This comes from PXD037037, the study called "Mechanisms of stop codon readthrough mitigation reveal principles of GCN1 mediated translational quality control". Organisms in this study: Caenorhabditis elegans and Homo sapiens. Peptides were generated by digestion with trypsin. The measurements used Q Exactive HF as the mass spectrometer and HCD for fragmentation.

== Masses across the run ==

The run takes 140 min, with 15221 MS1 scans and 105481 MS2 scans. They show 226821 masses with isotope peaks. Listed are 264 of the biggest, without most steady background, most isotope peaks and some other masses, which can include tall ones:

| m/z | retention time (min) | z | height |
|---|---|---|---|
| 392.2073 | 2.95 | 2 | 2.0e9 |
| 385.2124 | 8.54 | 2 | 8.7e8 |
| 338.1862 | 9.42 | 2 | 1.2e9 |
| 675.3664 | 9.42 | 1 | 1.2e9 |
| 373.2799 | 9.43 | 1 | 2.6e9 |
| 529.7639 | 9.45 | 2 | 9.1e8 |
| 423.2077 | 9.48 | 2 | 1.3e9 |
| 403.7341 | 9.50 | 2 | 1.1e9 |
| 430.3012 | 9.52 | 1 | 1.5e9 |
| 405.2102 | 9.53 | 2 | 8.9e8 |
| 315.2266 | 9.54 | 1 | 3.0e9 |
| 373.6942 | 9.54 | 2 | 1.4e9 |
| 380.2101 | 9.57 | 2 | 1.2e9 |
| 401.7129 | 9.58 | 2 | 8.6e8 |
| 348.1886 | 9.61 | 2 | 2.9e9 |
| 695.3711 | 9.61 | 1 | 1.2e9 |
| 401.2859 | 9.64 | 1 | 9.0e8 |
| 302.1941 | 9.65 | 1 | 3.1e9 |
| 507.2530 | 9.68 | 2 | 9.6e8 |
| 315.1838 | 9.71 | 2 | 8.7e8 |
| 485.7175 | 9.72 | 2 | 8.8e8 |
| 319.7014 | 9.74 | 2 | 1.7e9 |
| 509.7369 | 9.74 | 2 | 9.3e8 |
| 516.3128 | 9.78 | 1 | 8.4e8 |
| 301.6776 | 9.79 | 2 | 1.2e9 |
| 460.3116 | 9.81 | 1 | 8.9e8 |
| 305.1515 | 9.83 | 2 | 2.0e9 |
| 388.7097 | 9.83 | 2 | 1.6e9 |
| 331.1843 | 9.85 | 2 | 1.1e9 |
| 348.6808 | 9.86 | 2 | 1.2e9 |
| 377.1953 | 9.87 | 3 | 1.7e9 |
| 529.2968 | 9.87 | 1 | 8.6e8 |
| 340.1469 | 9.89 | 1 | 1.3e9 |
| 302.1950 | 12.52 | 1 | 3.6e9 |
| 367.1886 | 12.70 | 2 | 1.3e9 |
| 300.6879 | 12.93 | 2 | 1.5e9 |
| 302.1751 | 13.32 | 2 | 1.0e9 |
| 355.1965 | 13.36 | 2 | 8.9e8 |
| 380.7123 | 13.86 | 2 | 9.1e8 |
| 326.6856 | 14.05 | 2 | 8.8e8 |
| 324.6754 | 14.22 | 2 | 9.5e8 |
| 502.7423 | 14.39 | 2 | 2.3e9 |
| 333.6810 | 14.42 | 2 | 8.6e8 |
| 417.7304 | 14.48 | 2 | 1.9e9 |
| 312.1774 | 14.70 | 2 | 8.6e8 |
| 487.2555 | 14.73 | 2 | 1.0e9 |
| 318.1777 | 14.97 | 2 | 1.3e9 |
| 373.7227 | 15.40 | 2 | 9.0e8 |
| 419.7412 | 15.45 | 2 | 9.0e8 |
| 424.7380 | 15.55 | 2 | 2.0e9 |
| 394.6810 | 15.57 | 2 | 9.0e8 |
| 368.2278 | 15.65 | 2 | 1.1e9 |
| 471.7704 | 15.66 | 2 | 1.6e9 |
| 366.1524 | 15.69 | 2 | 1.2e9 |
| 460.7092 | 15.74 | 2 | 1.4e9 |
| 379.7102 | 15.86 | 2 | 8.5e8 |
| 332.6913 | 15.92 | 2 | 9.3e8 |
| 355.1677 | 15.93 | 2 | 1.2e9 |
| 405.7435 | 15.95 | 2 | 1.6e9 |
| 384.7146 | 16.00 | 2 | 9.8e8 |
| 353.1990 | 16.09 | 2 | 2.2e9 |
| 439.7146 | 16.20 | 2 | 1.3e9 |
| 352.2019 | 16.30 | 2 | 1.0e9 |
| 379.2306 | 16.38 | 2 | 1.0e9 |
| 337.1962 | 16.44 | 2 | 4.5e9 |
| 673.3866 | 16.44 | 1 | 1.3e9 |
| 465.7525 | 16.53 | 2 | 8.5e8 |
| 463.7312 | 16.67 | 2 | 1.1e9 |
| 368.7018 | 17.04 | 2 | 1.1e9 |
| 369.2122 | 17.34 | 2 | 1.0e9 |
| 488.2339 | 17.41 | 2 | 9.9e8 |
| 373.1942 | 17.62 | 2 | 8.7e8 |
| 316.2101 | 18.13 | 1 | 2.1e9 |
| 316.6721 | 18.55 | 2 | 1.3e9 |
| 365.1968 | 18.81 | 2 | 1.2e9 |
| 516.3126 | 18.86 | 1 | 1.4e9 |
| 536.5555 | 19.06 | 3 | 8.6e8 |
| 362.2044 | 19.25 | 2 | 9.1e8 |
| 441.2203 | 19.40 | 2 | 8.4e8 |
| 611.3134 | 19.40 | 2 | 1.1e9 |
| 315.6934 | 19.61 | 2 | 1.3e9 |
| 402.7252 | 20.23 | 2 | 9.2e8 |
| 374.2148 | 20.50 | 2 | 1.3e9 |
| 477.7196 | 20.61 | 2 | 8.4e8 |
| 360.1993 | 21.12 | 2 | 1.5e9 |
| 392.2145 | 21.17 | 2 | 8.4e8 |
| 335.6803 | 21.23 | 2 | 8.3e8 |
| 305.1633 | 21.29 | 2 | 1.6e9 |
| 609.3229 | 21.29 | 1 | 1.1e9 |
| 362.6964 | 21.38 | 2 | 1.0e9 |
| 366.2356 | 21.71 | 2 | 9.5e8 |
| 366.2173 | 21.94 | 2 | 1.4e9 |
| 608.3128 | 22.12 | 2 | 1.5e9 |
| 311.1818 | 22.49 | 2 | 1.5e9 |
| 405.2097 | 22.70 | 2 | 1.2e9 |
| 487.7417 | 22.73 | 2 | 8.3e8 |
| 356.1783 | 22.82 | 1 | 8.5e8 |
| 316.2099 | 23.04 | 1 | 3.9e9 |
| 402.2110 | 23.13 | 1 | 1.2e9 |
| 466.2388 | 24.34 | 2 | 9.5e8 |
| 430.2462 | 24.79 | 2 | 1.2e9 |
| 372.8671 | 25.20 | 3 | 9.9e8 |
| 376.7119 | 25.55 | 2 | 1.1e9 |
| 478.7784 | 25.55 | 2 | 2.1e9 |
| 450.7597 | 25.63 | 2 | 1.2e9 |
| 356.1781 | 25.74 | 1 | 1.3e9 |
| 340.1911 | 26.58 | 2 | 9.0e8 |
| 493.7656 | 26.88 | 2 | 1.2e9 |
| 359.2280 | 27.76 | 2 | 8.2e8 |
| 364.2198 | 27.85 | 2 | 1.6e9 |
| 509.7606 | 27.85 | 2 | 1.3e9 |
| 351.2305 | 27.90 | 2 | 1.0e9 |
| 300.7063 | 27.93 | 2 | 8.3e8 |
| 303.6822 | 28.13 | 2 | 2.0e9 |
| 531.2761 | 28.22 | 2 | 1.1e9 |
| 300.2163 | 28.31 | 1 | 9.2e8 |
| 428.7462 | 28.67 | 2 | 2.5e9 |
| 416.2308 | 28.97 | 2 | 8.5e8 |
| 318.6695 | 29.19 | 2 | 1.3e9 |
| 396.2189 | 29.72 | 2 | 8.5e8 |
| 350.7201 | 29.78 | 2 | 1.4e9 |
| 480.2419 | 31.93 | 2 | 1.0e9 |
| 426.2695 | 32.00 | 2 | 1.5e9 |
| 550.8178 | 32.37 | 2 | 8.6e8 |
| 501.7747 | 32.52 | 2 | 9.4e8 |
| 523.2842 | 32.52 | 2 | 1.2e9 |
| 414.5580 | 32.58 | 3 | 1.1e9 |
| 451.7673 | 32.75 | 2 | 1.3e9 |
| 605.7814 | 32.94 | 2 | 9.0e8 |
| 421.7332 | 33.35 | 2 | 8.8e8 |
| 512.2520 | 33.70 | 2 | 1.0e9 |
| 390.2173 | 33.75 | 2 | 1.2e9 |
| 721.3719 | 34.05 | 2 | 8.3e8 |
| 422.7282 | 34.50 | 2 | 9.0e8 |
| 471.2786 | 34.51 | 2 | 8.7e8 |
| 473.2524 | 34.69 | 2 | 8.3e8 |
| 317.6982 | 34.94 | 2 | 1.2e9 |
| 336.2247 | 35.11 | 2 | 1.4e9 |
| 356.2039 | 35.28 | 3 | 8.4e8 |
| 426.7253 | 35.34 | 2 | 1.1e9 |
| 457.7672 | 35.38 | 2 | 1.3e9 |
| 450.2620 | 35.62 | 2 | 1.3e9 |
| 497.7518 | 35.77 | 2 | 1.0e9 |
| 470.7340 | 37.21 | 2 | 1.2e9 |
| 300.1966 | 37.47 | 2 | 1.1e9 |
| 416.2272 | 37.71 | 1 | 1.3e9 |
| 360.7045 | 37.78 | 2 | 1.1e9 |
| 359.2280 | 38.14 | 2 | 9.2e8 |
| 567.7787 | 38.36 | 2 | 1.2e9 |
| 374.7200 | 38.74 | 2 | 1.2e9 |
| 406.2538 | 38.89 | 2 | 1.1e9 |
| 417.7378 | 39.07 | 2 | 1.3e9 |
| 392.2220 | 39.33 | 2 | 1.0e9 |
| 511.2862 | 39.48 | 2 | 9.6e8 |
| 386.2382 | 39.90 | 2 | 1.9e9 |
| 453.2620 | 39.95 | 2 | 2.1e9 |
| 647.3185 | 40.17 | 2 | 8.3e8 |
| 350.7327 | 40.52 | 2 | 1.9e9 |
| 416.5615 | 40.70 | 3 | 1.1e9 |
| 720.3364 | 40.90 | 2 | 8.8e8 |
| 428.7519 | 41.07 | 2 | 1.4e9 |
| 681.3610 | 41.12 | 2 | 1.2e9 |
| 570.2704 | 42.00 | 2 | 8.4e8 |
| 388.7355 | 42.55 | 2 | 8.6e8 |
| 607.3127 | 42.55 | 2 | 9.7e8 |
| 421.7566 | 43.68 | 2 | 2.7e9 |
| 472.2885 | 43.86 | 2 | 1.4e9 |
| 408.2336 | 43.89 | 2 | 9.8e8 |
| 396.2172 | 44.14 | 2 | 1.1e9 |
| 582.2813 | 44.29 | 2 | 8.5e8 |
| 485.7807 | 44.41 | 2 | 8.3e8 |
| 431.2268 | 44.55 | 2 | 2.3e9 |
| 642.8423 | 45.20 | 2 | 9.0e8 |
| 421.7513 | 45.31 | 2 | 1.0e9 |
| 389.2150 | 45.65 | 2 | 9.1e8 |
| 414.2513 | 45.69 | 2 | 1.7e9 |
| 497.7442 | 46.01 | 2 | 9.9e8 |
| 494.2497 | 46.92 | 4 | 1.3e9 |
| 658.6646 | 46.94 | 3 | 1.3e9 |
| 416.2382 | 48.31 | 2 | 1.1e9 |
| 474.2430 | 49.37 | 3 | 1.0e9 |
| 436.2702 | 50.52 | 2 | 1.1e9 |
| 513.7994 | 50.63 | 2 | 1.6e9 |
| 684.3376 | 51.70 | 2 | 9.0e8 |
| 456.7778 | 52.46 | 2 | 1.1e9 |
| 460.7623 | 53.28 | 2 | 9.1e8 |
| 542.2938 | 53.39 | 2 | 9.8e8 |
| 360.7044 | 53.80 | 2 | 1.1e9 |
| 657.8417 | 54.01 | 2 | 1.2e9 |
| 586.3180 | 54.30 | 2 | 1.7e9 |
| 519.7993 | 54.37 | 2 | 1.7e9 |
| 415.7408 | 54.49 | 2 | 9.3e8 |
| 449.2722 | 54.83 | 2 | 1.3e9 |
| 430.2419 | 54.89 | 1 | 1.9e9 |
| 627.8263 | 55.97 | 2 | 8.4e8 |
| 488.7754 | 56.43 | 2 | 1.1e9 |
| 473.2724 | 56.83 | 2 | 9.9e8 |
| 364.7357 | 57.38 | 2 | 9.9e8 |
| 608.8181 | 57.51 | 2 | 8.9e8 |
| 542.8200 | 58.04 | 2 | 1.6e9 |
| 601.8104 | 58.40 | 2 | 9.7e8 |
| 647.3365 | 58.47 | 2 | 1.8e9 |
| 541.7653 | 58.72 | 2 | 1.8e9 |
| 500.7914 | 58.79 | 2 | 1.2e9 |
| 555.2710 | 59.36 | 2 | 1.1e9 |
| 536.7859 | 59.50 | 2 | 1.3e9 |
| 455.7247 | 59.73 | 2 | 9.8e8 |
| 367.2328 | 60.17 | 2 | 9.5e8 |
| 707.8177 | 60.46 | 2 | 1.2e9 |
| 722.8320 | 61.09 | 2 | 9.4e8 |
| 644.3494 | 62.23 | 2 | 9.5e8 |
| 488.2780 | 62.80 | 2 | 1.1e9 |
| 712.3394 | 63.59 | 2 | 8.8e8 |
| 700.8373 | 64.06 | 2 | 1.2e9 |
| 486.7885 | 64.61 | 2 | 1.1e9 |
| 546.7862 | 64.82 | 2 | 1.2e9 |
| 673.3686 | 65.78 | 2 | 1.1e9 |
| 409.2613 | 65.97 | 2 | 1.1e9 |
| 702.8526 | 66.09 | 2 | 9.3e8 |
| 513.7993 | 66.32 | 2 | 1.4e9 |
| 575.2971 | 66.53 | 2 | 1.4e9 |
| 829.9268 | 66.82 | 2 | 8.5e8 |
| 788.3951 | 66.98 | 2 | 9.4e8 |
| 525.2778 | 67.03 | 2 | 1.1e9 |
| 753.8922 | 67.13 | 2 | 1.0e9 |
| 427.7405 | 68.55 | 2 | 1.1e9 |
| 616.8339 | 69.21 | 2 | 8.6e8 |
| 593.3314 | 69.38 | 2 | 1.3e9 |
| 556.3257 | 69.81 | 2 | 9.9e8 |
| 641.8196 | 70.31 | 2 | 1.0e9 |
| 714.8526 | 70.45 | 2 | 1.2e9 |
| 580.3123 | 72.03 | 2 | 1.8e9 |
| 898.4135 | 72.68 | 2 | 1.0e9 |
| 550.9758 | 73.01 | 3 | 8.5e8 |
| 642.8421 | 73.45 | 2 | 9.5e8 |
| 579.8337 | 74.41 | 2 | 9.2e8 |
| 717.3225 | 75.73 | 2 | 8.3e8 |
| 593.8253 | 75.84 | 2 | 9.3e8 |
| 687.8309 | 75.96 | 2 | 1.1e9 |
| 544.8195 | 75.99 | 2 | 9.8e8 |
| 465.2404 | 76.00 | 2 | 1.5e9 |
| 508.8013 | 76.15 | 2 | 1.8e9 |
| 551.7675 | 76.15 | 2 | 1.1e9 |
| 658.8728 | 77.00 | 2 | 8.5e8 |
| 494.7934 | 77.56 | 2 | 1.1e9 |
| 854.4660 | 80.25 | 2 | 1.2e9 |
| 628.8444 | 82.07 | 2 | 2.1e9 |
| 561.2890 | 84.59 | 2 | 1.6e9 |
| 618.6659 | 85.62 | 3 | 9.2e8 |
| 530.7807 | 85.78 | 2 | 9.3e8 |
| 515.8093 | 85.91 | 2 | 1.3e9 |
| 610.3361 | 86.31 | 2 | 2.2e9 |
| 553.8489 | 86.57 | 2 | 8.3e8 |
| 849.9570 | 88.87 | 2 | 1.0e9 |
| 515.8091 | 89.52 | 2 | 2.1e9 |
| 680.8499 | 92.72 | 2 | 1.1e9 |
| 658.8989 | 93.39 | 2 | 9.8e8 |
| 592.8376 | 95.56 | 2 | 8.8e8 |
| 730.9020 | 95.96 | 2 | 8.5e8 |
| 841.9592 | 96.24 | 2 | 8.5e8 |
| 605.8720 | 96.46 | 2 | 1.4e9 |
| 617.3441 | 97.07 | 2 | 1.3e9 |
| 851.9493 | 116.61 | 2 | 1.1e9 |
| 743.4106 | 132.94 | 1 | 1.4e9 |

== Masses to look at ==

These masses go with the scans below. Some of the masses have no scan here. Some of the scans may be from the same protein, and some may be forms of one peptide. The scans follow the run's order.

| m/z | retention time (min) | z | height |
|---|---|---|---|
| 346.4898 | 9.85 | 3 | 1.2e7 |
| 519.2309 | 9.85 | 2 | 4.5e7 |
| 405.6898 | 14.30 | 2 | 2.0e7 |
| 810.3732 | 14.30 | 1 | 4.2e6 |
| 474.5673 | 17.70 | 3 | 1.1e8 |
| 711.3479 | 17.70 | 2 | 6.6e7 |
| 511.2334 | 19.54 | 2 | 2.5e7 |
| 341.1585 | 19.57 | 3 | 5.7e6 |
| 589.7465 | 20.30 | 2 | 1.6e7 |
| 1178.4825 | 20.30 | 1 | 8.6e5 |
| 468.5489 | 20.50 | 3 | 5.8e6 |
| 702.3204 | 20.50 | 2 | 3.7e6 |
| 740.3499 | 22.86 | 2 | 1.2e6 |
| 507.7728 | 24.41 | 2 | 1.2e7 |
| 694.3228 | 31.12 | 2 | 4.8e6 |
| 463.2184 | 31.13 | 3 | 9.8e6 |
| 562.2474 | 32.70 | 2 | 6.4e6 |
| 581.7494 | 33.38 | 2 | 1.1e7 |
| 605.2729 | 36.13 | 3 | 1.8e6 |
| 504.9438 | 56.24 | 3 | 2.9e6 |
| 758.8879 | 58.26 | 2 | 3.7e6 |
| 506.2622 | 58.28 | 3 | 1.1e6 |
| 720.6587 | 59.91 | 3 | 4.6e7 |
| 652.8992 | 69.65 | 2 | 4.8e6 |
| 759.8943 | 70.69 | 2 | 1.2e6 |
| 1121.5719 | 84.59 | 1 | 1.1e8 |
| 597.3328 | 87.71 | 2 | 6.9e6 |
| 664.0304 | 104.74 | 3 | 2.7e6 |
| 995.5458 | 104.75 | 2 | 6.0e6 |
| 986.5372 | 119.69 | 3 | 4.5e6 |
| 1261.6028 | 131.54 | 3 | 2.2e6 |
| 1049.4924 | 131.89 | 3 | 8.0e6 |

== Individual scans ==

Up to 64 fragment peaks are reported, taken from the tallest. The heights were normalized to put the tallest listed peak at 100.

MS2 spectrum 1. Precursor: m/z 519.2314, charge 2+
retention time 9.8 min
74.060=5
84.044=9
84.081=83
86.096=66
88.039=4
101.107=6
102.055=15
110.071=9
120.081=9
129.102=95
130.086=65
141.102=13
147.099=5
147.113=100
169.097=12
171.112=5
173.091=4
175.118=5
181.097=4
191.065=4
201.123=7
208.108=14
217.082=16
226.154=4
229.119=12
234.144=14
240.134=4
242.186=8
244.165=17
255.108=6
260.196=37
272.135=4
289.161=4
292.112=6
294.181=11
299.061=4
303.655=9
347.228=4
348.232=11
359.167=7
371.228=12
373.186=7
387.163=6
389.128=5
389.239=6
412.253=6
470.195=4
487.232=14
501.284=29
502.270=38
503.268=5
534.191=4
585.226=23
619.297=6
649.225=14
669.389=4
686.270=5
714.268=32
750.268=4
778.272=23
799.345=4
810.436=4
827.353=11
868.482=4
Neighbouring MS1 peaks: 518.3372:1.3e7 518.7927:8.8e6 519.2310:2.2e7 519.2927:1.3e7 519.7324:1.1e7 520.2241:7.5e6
Best candidate: DRDM(ox)DELK
P(correct): 99%
Ion assignments:
y1 147.113
y2 260.196
y3 389.239
b2 272.135
b3 387.163
b4 534.191
b5 649.225
b6 778.272
y1-H2O 129.102
y1-NH3 130.086
y2-H2O 242.186
y3-H2O 371.228
b2-NH3 255.108
b5-CH4SO 585.226
b6-CH4SO 714.268
b7-CH4SO 827.353
a1 88.039
a3 359.167
a6 750.268
parent-CH4SO(2+) 487.232
imm E-H2O 84.044
imm K-NH3 84.081
imm L/I 86.096
imm K 101.107
imm E 102.055

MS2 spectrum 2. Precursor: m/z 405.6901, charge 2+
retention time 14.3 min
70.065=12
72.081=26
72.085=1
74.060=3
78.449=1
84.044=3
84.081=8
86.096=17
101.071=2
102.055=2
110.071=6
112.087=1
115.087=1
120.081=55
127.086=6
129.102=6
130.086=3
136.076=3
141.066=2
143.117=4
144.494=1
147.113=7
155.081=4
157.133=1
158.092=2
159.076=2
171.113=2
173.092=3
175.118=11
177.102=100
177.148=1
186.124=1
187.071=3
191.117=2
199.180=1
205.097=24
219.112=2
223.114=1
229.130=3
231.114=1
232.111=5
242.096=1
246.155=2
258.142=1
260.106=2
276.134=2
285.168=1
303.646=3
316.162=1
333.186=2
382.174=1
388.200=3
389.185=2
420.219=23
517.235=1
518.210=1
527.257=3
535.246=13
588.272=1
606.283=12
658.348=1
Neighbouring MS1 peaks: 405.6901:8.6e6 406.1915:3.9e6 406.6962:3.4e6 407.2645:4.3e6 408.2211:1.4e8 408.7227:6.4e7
Best candidate: GFADSSAR
P(correct): 99%
Ion assignments:
y1 175.118
y2 246.155
y3 333.186
y4 420.219
y5 535.246
y6 606.283
y6(2+) 303.646
b2 205.097
b3 276.134
y1-NH3 158.092
y2-NH3 229.130
y3-NH3 316.162
y5-H2O 517.235
y6-H2O 588.272
a2 177.102
SA-H2O internal 141.066
SA internal 159.076
AD internal 187.071
FA-CO internal 191.117
FA internal 219.112
imm R-NH3 112.087
imm F 120.081

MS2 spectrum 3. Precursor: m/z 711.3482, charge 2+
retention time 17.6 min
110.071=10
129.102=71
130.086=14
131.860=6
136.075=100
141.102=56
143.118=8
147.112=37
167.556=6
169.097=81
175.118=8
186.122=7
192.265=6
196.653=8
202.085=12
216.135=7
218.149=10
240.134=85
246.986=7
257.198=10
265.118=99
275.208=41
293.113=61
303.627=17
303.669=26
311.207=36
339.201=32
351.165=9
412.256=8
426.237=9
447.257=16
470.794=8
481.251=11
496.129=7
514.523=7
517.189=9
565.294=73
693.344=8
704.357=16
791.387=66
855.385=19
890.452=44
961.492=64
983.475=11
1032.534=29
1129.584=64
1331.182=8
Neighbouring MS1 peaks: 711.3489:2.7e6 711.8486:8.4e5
Best candidate: YEPAAVSEQGDKK
P(correct): 99%
Ion assignments:
y1 147.112
y2 275.208
y4 447.257
y6 704.357
y7 791.387
y8 890.452
y9 961.492
y9(2+) 481.251
y10 1032.534
y11 1129.584
y11(2+) 565.294
b2 293.113
y1-H2O 129.102
y1-NH3 130.086
y2-H2O 257.198
a2 265.118
PA-CO internal 141.102
PA internal 169.097
PAA internal 240.134
PAAV internal 339.201
PAAVS internal 426.237
imm Y 136.075

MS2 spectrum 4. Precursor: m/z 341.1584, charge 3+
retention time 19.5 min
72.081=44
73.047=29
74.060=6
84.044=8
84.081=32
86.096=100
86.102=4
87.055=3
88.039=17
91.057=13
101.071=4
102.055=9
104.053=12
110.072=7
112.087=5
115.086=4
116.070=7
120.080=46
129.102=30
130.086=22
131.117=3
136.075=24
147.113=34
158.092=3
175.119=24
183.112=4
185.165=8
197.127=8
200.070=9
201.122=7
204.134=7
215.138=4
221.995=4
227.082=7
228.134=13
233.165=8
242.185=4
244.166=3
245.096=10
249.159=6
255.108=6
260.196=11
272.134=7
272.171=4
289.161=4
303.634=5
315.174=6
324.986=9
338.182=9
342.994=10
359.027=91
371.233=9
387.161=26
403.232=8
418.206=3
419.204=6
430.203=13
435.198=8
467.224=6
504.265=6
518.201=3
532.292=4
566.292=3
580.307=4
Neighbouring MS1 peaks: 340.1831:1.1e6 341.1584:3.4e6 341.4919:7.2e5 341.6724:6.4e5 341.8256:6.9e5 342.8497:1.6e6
Relative to scan 1, the neutral mass is about 15.99 Da lighter. The peaks in common include that scan's b2, b3, y1 and y2. Moved by the same mass: scan 1's b4 to 518.201.
Best candidate: DRDMDELK
P(correct): 99%
Ion assignments:
y1 147.113
y1(2+) 74.060
y2 260.196
y4 504.265
b2 272.134
b3 387.161
b4 518.201
y1-H2O 129.102
y1-NH3 130.086
y2-H2O 242.185
b2-NH3 255.108
a1 88.039
imm E-H2O 84.044
imm K-NH3 84.081
imm L/I 86.096
imm E 102.055
imm M 104.053
imm R-NH3 112.087

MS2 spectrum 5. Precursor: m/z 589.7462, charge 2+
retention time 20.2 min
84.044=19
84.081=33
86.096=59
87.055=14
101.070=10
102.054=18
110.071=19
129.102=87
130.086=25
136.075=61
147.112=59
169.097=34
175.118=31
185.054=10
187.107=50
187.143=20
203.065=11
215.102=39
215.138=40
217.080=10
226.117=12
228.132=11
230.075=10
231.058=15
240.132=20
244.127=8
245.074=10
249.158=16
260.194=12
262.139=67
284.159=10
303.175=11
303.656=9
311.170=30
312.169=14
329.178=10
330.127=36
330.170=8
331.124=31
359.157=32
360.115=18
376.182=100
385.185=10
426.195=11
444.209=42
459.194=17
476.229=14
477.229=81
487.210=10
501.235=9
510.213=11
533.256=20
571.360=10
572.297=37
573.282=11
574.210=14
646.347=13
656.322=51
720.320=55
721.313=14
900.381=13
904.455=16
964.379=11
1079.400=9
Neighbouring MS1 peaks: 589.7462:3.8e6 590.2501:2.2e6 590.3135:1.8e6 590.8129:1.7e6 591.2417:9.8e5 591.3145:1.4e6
Best candidate: VDDEPM(ox)DVDK
P(correct): 99%
Ion assignments:
y1 147.112
y2 262.139
y4 476.229
y6 720.320
y8 964.379
y9 1079.400
b2 215.102
b3 330.127
y1-H2O 129.102
y1-NH3 130.086
y2-H2O 244.127
y6-CH4SO 656.322
a2 187.107
PM(ox)DVD internal 574.210
imm E-H2O 84.044
imm K-NH3 84.081
imm E 102.054

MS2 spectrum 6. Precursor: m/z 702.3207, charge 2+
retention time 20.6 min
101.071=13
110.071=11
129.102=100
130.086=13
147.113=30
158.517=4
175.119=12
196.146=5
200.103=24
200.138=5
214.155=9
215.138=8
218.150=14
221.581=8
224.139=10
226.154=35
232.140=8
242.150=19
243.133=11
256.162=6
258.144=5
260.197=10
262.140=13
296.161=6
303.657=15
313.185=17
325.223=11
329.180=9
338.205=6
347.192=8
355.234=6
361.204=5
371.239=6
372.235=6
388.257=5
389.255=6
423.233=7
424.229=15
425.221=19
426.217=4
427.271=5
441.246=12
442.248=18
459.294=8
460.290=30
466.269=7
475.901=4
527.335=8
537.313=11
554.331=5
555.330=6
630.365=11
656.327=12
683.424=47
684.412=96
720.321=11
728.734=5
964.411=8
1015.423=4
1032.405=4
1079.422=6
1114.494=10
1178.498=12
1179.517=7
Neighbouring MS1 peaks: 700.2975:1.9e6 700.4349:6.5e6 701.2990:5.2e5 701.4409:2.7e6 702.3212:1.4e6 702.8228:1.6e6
Compared with scan 5, the neutral mass is about 225.15 Da heavier. Shared peaks include that scan's y1, y2, y6 and y9.
Best candidate: PKVDDEPM(ox)DVDK
P(correct): 99%
Ion assignments:
y1 147.113
y2 262.140
y3 361.204
y6 720.321
y9 1079.422
y10 1178.498
b2 226.154
b3 325.223
y1-H2O 129.102
y1-NH3 130.086
y6-CH4SO 656.327
y9-CH4SO 1015.423
y10-CH4SO 1114.494

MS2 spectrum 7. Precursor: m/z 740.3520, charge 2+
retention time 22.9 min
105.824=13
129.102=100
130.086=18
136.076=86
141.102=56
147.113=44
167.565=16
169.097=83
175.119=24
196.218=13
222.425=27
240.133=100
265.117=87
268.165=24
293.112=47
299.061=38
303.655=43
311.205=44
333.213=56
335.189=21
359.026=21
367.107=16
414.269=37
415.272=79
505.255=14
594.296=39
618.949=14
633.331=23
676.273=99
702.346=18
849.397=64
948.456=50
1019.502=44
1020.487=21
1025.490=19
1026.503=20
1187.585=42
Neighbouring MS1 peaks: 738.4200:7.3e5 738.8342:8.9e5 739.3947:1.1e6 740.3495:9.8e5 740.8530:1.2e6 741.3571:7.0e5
Compared with scan 3, this peptide measures about 58.01 Da heavier. Shared peaks include scan 3's b2 and y1. Moved by the same mass: that scan's y2 to 333.213, y4 to 505.255, y7 to 849.397, y8 to 948.456, y9 to 1019.502.
Best candidate: YEPAAVSEQGDK(cm)K
P(correct): 75%
Ion assignments:
y1 147.113
y2 333.213
y4 505.255
y5 633.331
y7 849.397
y8 948.456
y9 1019.502
y11 1187.585
y11(2+) 594.296
b2 293.112
y1-H2O 129.102
y1-NH3 130.086
a2 265.117
PAA internal 240.133
imm Y 136.076

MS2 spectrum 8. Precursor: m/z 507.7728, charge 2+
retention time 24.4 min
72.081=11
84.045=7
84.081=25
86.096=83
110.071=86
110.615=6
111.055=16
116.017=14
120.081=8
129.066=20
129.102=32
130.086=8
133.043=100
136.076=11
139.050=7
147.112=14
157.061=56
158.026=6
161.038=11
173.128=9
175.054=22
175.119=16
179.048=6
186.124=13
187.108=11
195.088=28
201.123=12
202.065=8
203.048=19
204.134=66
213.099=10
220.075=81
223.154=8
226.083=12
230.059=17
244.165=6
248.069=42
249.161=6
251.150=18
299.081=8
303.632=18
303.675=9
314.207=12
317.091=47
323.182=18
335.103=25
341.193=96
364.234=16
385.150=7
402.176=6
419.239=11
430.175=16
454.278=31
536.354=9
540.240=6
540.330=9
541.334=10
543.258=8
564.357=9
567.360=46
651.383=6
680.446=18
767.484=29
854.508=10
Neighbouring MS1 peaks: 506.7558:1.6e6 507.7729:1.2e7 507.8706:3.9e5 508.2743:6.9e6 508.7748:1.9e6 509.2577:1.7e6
Best candidate: C(cam)SSILLHGK
P(correct): 99%
Ion assignments:
y1 147.112
y2 204.134
y3 341.193
y4 454.278
y5 567.360
y6 680.446
y7 767.484
y8 854.508
b2 248.069
b3 335.103
y1-H2O 129.102
y1-NH3 130.086
y2-H2O 186.124
y2-NH3 187.108
y3-H2O 323.182
b2-H2O 230.059
b3-H2O 317.091
b4-H2O 430.175
b5-H2O 543.258
a1 133.043
a2 220.075
SI-CO internal 173.128
HG internal 195.088
SI internal 201.123
LH-CO internal 223.154
LH internal 251.150
SIL internal 314.207
LLH internal 364.234
imm K-NH3 84.081
imm L/I 86.096
imm H 110.071

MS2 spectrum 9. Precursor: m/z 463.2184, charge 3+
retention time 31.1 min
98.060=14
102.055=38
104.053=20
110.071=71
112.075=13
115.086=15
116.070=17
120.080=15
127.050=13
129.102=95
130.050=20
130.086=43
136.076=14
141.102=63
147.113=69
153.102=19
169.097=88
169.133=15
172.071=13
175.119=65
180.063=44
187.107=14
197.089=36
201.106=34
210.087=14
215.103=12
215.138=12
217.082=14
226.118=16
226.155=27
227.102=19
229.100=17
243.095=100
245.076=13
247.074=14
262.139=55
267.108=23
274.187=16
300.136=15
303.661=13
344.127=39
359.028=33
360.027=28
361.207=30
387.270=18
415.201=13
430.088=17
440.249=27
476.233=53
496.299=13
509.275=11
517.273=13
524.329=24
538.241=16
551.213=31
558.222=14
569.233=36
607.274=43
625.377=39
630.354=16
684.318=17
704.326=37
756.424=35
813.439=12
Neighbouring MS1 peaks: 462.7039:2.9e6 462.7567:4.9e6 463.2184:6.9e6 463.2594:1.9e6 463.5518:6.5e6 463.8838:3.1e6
Against scan 6, the neutral mass is about 15.99 Da lighter. Recurring here: scan 6's b2, y1, y2 and y3. Shifted by that mass: that scan's y6 to 704.326.
Best candidate: PKVDDEPMDVDK
P(correct): 99%
Ion assignments:
y1 147.113
y2 262.139
y3 361.207
y4 476.233
y5 607.274
y6 704.326
b2 226.155
b4 440.249
b6 684.318
y1-H2O 129.102
y1-NH3 130.086
PMD internal 344.127
PMDVD internal 558.222
imm E 102.055
imm M 104.053

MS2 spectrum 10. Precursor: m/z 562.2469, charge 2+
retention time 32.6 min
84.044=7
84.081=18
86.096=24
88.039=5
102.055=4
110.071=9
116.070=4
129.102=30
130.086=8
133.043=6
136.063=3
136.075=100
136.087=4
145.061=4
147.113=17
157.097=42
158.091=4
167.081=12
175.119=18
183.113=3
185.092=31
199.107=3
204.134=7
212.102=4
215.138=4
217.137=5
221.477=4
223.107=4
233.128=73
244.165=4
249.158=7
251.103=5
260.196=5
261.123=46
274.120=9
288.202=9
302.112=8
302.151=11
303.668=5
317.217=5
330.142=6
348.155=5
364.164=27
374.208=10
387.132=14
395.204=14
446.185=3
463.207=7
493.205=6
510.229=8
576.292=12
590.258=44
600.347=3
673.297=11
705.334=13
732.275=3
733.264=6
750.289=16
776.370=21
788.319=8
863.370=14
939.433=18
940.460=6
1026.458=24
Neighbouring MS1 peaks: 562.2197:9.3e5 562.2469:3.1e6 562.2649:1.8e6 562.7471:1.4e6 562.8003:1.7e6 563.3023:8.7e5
Best candidate: PYLC(cam)PEC(cam)GK
P(correct): 99%
Ion assignments:
y1 147.113
y2 204.134
y3 364.164
y4 493.205
y5 590.258
y6 750.289
y7 863.370
b2 261.123
b3 374.208
y1-H2O 129.102
y1-NH3 130.086
y6-H2O 732.275
y6-NH3 733.264
a2 233.128
LC(cam) internal 274.120
C(cam)PE internal 387.132
imm E-H2O 84.044
imm K-NH3 84.081
imm L/I 86.096
imm E 102.055
imm C(cam) 133.043
imm Y 136.075

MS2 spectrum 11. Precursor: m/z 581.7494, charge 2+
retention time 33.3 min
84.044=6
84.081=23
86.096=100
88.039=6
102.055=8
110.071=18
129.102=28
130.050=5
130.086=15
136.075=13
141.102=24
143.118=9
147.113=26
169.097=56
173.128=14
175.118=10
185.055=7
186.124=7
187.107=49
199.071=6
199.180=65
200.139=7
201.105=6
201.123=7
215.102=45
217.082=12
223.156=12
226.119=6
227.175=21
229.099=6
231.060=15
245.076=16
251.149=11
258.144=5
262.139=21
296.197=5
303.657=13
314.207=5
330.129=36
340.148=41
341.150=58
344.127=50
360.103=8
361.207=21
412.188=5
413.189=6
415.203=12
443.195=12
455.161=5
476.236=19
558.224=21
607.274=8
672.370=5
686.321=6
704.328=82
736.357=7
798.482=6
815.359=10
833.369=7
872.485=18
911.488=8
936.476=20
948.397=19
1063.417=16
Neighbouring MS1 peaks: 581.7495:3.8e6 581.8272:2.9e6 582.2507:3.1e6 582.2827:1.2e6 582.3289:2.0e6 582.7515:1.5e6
Relative to scan 5, the neutral mass is about 15.99 Da lighter. Shared peaks include scan 5's b2, b3, y1, y2 and y4. Shifted by that mass: scan 5's y6 to 704.328, y8 to 948.397, y9 to 1063.417.
Best candidate: VDDEPMDVDK
P(correct): 99%
Ion assignments:
y1 147.113
y2 262.139
y3 361.207
y4 476.236
y5 607.274
y6 704.328
y7 833.369
y8 948.397
y9 1063.417
b2 215.102
b3 330.129
y1-H2O 129.102
y1-NH3 130.086
y6-H2O 686.321
y7-H2O 815.359
a2 187.107
PMD internal 344.127
DDE internal 360.103
PMDV internal 443.195
PMDVD internal 558.224
imm E-H2O 84.044
imm K-NH3 84.081
imm D 88.039
imm E 102.055

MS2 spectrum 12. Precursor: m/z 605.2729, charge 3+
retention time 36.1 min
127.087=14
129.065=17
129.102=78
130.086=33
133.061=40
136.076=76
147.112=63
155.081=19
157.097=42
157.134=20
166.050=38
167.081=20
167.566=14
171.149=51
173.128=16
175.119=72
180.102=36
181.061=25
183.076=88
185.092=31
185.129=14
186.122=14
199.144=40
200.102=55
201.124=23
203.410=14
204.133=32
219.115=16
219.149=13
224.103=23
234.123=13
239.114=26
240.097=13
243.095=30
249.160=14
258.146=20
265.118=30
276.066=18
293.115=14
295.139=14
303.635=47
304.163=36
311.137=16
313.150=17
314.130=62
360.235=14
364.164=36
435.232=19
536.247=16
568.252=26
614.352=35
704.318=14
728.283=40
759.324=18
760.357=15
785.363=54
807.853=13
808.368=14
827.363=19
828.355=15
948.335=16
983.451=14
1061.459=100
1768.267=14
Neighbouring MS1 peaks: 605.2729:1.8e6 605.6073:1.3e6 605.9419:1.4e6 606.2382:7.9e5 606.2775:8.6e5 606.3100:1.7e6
Best candidate: AQPSGPSQPHVC(cam)GFC(cam)GK
P(correct): 99%
Ion assignments:
y1 147.112
y2 204.133
y3 364.164
y5 568.252
y6 728.283
y9 1061.459
y14(2+) 759.324
y15(2+) 807.853
b2 200.102
y1-H2O 129.102
y1-NH3 130.086
y2-H2O 186.122
b2-NH3 183.076
QPS-H2O internal 295.139
QPS internal 313.150

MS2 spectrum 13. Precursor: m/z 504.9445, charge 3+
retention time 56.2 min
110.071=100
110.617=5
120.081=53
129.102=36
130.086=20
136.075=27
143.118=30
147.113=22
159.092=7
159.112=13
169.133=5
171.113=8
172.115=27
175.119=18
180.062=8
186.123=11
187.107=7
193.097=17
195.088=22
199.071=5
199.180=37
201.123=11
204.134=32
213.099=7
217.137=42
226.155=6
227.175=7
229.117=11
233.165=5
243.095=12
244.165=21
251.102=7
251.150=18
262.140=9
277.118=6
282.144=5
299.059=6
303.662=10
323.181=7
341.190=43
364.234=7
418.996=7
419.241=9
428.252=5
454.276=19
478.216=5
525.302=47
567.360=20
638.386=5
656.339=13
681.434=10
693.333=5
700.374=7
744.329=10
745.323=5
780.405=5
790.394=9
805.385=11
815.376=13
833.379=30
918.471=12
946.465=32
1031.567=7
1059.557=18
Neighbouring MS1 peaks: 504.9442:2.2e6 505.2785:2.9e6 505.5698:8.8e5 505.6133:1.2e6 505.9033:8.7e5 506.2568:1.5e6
Best candidate: unassigned

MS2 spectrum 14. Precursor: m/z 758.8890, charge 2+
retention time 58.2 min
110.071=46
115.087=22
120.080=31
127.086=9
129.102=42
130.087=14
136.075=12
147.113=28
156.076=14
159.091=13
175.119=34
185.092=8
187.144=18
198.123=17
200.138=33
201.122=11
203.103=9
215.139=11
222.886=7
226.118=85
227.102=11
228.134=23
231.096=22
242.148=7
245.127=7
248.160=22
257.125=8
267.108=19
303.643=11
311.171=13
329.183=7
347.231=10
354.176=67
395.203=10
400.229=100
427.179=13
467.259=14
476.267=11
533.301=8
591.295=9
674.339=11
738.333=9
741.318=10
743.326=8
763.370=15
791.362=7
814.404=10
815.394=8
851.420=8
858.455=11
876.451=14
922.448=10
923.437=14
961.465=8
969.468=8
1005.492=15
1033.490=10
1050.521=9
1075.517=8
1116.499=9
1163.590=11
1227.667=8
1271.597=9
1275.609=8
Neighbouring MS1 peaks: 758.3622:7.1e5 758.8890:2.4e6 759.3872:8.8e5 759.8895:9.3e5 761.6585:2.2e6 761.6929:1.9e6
Best candidate: PQQIQALM(ox)DEVTK
P(correct): 99%
Ion assignments:
y1 147.113
y2 248.160
y3 347.231
y4 476.267
y5 591.295
y6 738.333
y7 851.420
y8 922.448
y9 1050.521
y10 1163.590
b2 226.118
b3 354.176
b4 467.259
y1-H2O 129.102
y1-NH3 130.087
y8-CH4SO 858.455
y9-NH3 1033.490
a2 198.123

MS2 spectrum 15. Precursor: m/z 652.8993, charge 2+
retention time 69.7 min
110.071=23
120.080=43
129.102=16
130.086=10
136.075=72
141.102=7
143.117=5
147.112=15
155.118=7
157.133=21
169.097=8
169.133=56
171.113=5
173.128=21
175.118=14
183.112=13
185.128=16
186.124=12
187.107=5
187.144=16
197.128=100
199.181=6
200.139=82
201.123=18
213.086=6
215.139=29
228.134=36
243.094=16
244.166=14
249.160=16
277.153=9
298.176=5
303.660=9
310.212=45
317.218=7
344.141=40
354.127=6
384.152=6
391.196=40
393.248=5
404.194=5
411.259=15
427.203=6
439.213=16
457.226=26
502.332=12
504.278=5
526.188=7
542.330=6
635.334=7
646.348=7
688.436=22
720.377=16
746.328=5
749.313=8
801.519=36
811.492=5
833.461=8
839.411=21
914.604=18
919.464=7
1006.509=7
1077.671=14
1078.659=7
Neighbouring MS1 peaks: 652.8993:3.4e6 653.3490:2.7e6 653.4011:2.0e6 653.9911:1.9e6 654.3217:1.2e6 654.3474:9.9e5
Best candidate: NLYIISVK(cam)GIK
P(correct): 75%
Ion assignments:
y1 147.112
y3 317.218
y4 502.332
y6 688.436
y7 801.519
y8 914.604
y9 1077.671
b2 228.134
b3 391.196
b4 504.278
y1-H2O 129.102
y1-NH3 130.086
a2 200.139
imm Y 136.075

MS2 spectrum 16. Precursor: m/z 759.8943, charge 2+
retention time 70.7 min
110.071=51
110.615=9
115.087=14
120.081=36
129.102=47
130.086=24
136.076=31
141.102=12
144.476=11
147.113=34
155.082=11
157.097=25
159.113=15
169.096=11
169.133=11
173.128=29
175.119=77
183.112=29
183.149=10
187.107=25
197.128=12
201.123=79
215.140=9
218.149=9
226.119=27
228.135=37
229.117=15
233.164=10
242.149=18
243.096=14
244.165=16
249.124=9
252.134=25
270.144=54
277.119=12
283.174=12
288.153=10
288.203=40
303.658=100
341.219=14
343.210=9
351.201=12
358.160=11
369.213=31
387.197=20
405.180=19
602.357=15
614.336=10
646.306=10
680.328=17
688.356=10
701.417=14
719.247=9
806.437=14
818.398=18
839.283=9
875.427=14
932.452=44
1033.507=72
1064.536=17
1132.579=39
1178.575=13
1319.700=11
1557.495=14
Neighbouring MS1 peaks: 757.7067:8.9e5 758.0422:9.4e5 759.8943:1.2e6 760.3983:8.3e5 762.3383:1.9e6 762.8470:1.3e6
Best candidate: VTSVVTGFNNLPDR
P(correct): 99%
Ion assignments:
y1 175.119
y3 387.197
y5 614.336
y7 875.427
y8 932.452
y9 1033.507
b2 201.123
b3 288.153
b11 1132.579
b2-H2O 183.112
b3-H2O 270.144
b4-H2O 369.213
a2 173.128
imm F 120.081

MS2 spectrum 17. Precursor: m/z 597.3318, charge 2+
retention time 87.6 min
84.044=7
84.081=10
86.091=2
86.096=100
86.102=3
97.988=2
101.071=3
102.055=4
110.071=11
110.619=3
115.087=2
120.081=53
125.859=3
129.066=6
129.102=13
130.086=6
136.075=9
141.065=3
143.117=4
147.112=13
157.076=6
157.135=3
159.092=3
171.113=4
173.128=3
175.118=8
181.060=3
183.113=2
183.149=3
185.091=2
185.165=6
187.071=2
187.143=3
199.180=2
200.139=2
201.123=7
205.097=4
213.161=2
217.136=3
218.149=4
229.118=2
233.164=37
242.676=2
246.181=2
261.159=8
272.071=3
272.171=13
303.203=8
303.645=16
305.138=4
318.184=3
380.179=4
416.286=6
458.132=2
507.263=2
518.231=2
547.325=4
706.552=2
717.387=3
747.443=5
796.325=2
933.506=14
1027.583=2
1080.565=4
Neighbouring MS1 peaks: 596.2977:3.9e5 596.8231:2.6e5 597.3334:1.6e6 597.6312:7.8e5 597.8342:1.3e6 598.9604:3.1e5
Best candidate: IFGESIMIGVK
P(correct): 99%
Ion assignments:
y1 147.112
y2 246.181
y3 303.203
y4 416.286
y5 547.325
y7 747.443
y9 933.506
y10 1080.565
b2 261.159
b3 318.184
y1-H2O 129.102
y1-NH3 130.086
a2 233.164
IG-CO internal 143.117
IG internal 171.113
SI-CO internal 173.128
SI-H2O internal 183.113
GE internal 187.071
SI internal 201.123
FG internal 205.097
imm E-H2O 84.044
imm K-NH3 84.081
imm L/I 86.096
imm E 102.055
imm F 120.081

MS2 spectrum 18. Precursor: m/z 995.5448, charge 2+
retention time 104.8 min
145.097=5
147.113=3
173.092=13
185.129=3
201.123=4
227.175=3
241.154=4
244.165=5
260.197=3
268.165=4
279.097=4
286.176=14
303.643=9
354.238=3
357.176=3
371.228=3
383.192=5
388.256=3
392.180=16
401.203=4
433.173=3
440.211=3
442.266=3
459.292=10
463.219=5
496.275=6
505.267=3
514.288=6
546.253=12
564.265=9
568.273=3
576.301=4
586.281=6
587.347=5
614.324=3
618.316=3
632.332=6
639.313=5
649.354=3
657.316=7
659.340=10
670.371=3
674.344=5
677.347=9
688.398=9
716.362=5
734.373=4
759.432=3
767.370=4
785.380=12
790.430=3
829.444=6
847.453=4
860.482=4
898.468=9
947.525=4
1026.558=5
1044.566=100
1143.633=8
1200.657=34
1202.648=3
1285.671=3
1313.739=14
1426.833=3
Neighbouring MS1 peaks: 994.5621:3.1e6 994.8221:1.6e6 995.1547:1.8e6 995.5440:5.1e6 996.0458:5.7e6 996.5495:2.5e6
Best candidate: TALYDLLGVPSTATQAQIK
P(correct): 95%
Ion assignments:
y1 147.113
y2 260.197
y3 388.256
y4 459.292
y5 587.347
y6 688.398
y7 759.432
y8 860.482
y10 1044.566
y11 1143.633
y12 1200.657
y13 1313.739
y14 1426.833
b2 173.092
b3 286.176
b5 564.265
b6 677.347
b7 790.430
b8 847.453
y3-NH3 371.228
y4-NH3 442.266
y10-H2O 1026.558
b3-H2O 268.165
b5-H2O 546.253
b6-H2O 659.340
b8-H2O 829.444
a2 145.097
a6 649.354
AL internal 185.129
LL internal 227.175
YD internal 279.097
PSTA internal 357.176
LYD internal 392.180
ALYD internal 463.219
LYDL internal 505.267
PSTATQ internal 586.281

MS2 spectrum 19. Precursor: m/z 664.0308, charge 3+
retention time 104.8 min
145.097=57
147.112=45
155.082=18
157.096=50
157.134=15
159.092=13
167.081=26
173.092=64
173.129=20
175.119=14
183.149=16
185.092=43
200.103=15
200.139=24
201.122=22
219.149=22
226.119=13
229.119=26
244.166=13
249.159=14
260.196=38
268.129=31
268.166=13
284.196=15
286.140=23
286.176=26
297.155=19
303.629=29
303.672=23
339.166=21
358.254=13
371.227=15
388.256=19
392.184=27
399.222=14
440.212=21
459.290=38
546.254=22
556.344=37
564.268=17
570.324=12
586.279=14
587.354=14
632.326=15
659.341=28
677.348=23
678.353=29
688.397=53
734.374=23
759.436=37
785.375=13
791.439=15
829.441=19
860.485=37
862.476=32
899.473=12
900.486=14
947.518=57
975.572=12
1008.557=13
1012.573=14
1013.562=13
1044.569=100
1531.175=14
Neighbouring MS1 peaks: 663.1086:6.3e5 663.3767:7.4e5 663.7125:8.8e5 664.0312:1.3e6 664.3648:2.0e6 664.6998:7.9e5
Same neutral mass as scan 18, at another charge and at about the same time. The peaks in common include scan 18's y2, y3, y4, y5, y6, y7, y8 and y10.
Best candidate: TALYDLLGVPSTATQAQIK
P(correct): 99%
Ion assignments:
y1 147.112
y2 260.196
y3 388.256
y4 459.290
y5 587.354
y6 688.397
y7 759.436
y8 860.485
y9 947.518
y10 1044.569
b2 173.092
b3 286.176
b5 564.268
b6 677.348
y3-NH3 371.227
y5-NH3 570.324
b2-H2O 155.082
b3-H2O 268.166
b5-H2O 546.254
b6-H2O 659.341
b8-H2O 829.441
a2 145.097
GV internal 157.096
PS-H2O internal 167.081
PS internal 185.092
QA internal 200.103
DL-CO internal 201.122
DL internal 229.119
PST-H2O internal 268.129
LLG internal 284.196
PST internal 286.140
LYD internal 392.184
DLLG internal 399.222
PSTATQ internal 586.279

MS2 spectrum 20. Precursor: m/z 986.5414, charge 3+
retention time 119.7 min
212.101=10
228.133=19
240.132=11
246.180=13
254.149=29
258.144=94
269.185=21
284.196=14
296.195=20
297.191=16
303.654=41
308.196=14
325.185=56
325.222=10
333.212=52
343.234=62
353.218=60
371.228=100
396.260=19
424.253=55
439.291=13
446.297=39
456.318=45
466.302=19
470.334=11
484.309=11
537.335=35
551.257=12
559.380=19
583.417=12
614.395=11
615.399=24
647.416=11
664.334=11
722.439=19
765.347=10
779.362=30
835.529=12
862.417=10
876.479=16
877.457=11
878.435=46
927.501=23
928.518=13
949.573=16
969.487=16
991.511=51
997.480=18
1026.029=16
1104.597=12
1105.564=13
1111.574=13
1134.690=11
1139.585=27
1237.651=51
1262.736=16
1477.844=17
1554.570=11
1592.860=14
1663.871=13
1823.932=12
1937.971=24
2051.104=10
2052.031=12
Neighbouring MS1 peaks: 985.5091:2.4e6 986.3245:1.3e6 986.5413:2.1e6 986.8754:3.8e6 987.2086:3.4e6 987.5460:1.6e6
Best candidate: ISLGLPVGAVINC(cam)ADNTGAK(cam)NLYIISVK
P(correct): 75%
Ion assignments:
y2 246.180
y3 333.212
y4 446.297
y5 559.380
y6 722.439
y7 835.529
y8 949.573
y11 1262.736
y13 1477.844
y14 1592.860
y15 1663.871
y17 1937.971
y17(2+) 969.487
y18(2+) 1026.029
y21(2+) 1139.585
y23(2+) 1237.651
b4 371.228
b5 484.309
b12 1134.690
b19 1823.932
b3-H2O 296.195
b4-H2O 353.218
b5-H2O 466.302
a4 343.234
a5 456.318
VGA internal 228.133
SLG-H2O internal 240.132
PVG internal 254.149
SLG internal 258.144
LGL internal 284.196
PVGA internal 325.185
PVGAV internal 424.253
PVGAVI internal 537.335

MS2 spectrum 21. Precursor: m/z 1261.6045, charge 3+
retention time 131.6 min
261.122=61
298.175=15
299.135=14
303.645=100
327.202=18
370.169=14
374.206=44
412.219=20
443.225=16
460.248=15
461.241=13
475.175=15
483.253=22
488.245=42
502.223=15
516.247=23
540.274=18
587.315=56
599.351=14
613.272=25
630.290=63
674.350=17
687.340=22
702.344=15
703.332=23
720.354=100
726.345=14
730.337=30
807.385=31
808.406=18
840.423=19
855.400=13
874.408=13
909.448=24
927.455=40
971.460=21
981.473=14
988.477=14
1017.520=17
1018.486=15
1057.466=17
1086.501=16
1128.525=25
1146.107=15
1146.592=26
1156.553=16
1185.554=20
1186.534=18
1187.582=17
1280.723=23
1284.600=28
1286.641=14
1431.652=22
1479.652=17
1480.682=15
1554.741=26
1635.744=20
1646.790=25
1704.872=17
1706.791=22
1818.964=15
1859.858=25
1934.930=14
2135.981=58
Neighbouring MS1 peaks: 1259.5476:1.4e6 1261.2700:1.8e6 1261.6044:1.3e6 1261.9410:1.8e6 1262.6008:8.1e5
Best candidate: unidentified

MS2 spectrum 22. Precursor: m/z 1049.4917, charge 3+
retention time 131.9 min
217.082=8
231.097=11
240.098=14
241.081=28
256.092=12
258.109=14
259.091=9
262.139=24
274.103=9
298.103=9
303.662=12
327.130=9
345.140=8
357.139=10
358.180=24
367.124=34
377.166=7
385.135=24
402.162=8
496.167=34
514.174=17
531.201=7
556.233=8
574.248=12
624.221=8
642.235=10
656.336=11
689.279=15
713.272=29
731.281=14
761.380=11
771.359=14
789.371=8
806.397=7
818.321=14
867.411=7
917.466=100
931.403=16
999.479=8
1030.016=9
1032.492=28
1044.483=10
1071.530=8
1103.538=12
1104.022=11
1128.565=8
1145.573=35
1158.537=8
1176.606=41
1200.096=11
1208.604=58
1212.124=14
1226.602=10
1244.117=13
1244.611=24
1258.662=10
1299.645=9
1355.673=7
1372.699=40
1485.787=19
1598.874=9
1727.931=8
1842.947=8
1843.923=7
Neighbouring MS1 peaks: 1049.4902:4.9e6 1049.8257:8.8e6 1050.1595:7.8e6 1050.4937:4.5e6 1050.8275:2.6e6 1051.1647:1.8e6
Best candidate: EEGSEQAPLM(ox)SEDELINIIDGVLRDDDK
P(correct): 99%
Ion assignments:
y2 262.139
y3 377.166
y6 761.380
y8 917.466
y9 1032.492
y10 1145.573
y11 1258.662
y12 1372.699
y13 1485.787
y14 1598.874
y15 1727.931
y16 1842.947
y18(2+) 1030.016
y19(2+) 1103.538
y21(2+) 1208.604
y22(2+) 1244.117
b2 259.091
b7 731.281
y10-NH3 1128.565
y12-NH3 1355.673
y19-CH4SO(2+) 1071.530
y21-CH4SO(2+) 1176.606
y21-NH3(2+) 1200.096
y22-CH4SO(2+) 1212.124
y23-NH3(2+) 1299.645
b2-H2O 241.081
b3-H2O 298.103
b4-H2O 385.135
b5-H2O 514.174
b6-H2O 642.235
b7-H2O 713.272
a2 231.097
SE internal 217.082
EQ-H2O internal 240.098
EGS-H2O internal 256.092
EQ internal 258.109
EGS internal 274.103
SEQ-H2O internal 327.130
SEQ internal 345.140
PLM(ox) internal 358.180
GSEQ internal 402.162
PLM(ox)SED internal 689.279
y22(2+) isotope 1244.611

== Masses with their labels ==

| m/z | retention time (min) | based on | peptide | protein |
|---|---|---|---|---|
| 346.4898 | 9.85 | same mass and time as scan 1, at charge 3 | DRDM(ox)DELK | ATP1A1 |
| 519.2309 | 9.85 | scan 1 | DRDM(ox)DELK | ATP1A1 |
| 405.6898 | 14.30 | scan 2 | GFADSSAR | ZNF48 |
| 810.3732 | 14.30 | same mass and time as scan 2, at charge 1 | GFADSSAR | ZNF48 |
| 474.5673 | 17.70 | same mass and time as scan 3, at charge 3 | YEPAAVSEQGDKK | ATP1A1 |
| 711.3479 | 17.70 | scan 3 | YEPAAVSEQGDKK | ATP1A1 |
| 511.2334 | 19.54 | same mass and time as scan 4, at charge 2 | DRDMDELK | ATP1A1 |
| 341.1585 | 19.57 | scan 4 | DRDMDELK | ATP1A1 |
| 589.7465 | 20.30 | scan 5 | VDDEPM(ox)DVDK | IK |
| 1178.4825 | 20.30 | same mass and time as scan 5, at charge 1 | VDDEPM(ox)DVDK | IK |
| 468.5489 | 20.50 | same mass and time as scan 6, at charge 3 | PKVDDEPM(ox)DVDK | IK |
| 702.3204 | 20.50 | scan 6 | PKVDDEPM(ox)DVDK | IK |
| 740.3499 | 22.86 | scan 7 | YEPAAVSEQGDK(cm)K (uncertain) | ATP1A1, if the peptide is right |
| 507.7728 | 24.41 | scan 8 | C(cam)SSILLHGK | ATP1A1 |
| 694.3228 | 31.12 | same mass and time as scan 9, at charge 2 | PKVDDEPMDVDK | IK |
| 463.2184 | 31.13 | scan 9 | PKVDDEPMDVDK | IK |
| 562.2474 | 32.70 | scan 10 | PYLC(cam)PEC(cam)GK | ZNF48 |
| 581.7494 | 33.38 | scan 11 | VDDEPMDVDK | IK |
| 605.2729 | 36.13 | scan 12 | AQPSGPSQPHVC(cam)GFC(cam)GK | ZNF48 |
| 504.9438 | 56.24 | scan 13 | unlabelled | - |
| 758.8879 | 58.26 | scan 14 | PQQIQALM(ox)DEVTK | MARS1 |
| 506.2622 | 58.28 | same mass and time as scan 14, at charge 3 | PQQIQALM(ox)DEVTK | MARS1 |
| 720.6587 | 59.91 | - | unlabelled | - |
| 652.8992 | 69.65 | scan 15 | NLYIISVK(cam)GIK (uncertain) | RPL23, if the peptide is right |
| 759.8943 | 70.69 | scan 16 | VTSVVTGFNNLPDR | B3GNT2 |
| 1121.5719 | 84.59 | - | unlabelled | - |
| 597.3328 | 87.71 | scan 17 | IFGESIMIGVK | NUP35 |
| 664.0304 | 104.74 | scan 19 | TALYDLLGVPSTATQAQIK | DNAJC30 |
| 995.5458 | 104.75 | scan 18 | TALYDLLGVPSTATQAQIK | DNAJC30 |
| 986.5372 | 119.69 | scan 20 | ISLGLPVGAVINC(cam)ADNTGAK(cam)NLYIISVK (uncertain) | RPL23, if the peptide is right |
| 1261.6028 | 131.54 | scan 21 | unlabelled | - |
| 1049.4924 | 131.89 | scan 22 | EEGSEQAPLM(ox)SEDELINIIDGVLRDDDK | MCFD2 |

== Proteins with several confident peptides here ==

- Scans 1, 3, 4 and 8: 3 peptides of Sodium/potassium-transporting ATPase subunit alpha-1 (ATP1A1, P05023, Homo sapiens). These scans cover residues 10-22, 29-36 and 518-526 of its 1023 residues. Scan 7 may belong here too.
- Scans 2, 10 and 12: 3 peptides of Zinc finger protein 48 (ZNF48, Q96MX3, Homo sapiens). These scans cover residues 330-346 and 534-550 of its 618 residues.
- Scans 5, 6, 9 and 11: 2 peptides of Protein Red (IK, Q13123, Homo sapiens). These scans cover residues 387-398 of its 557 residues.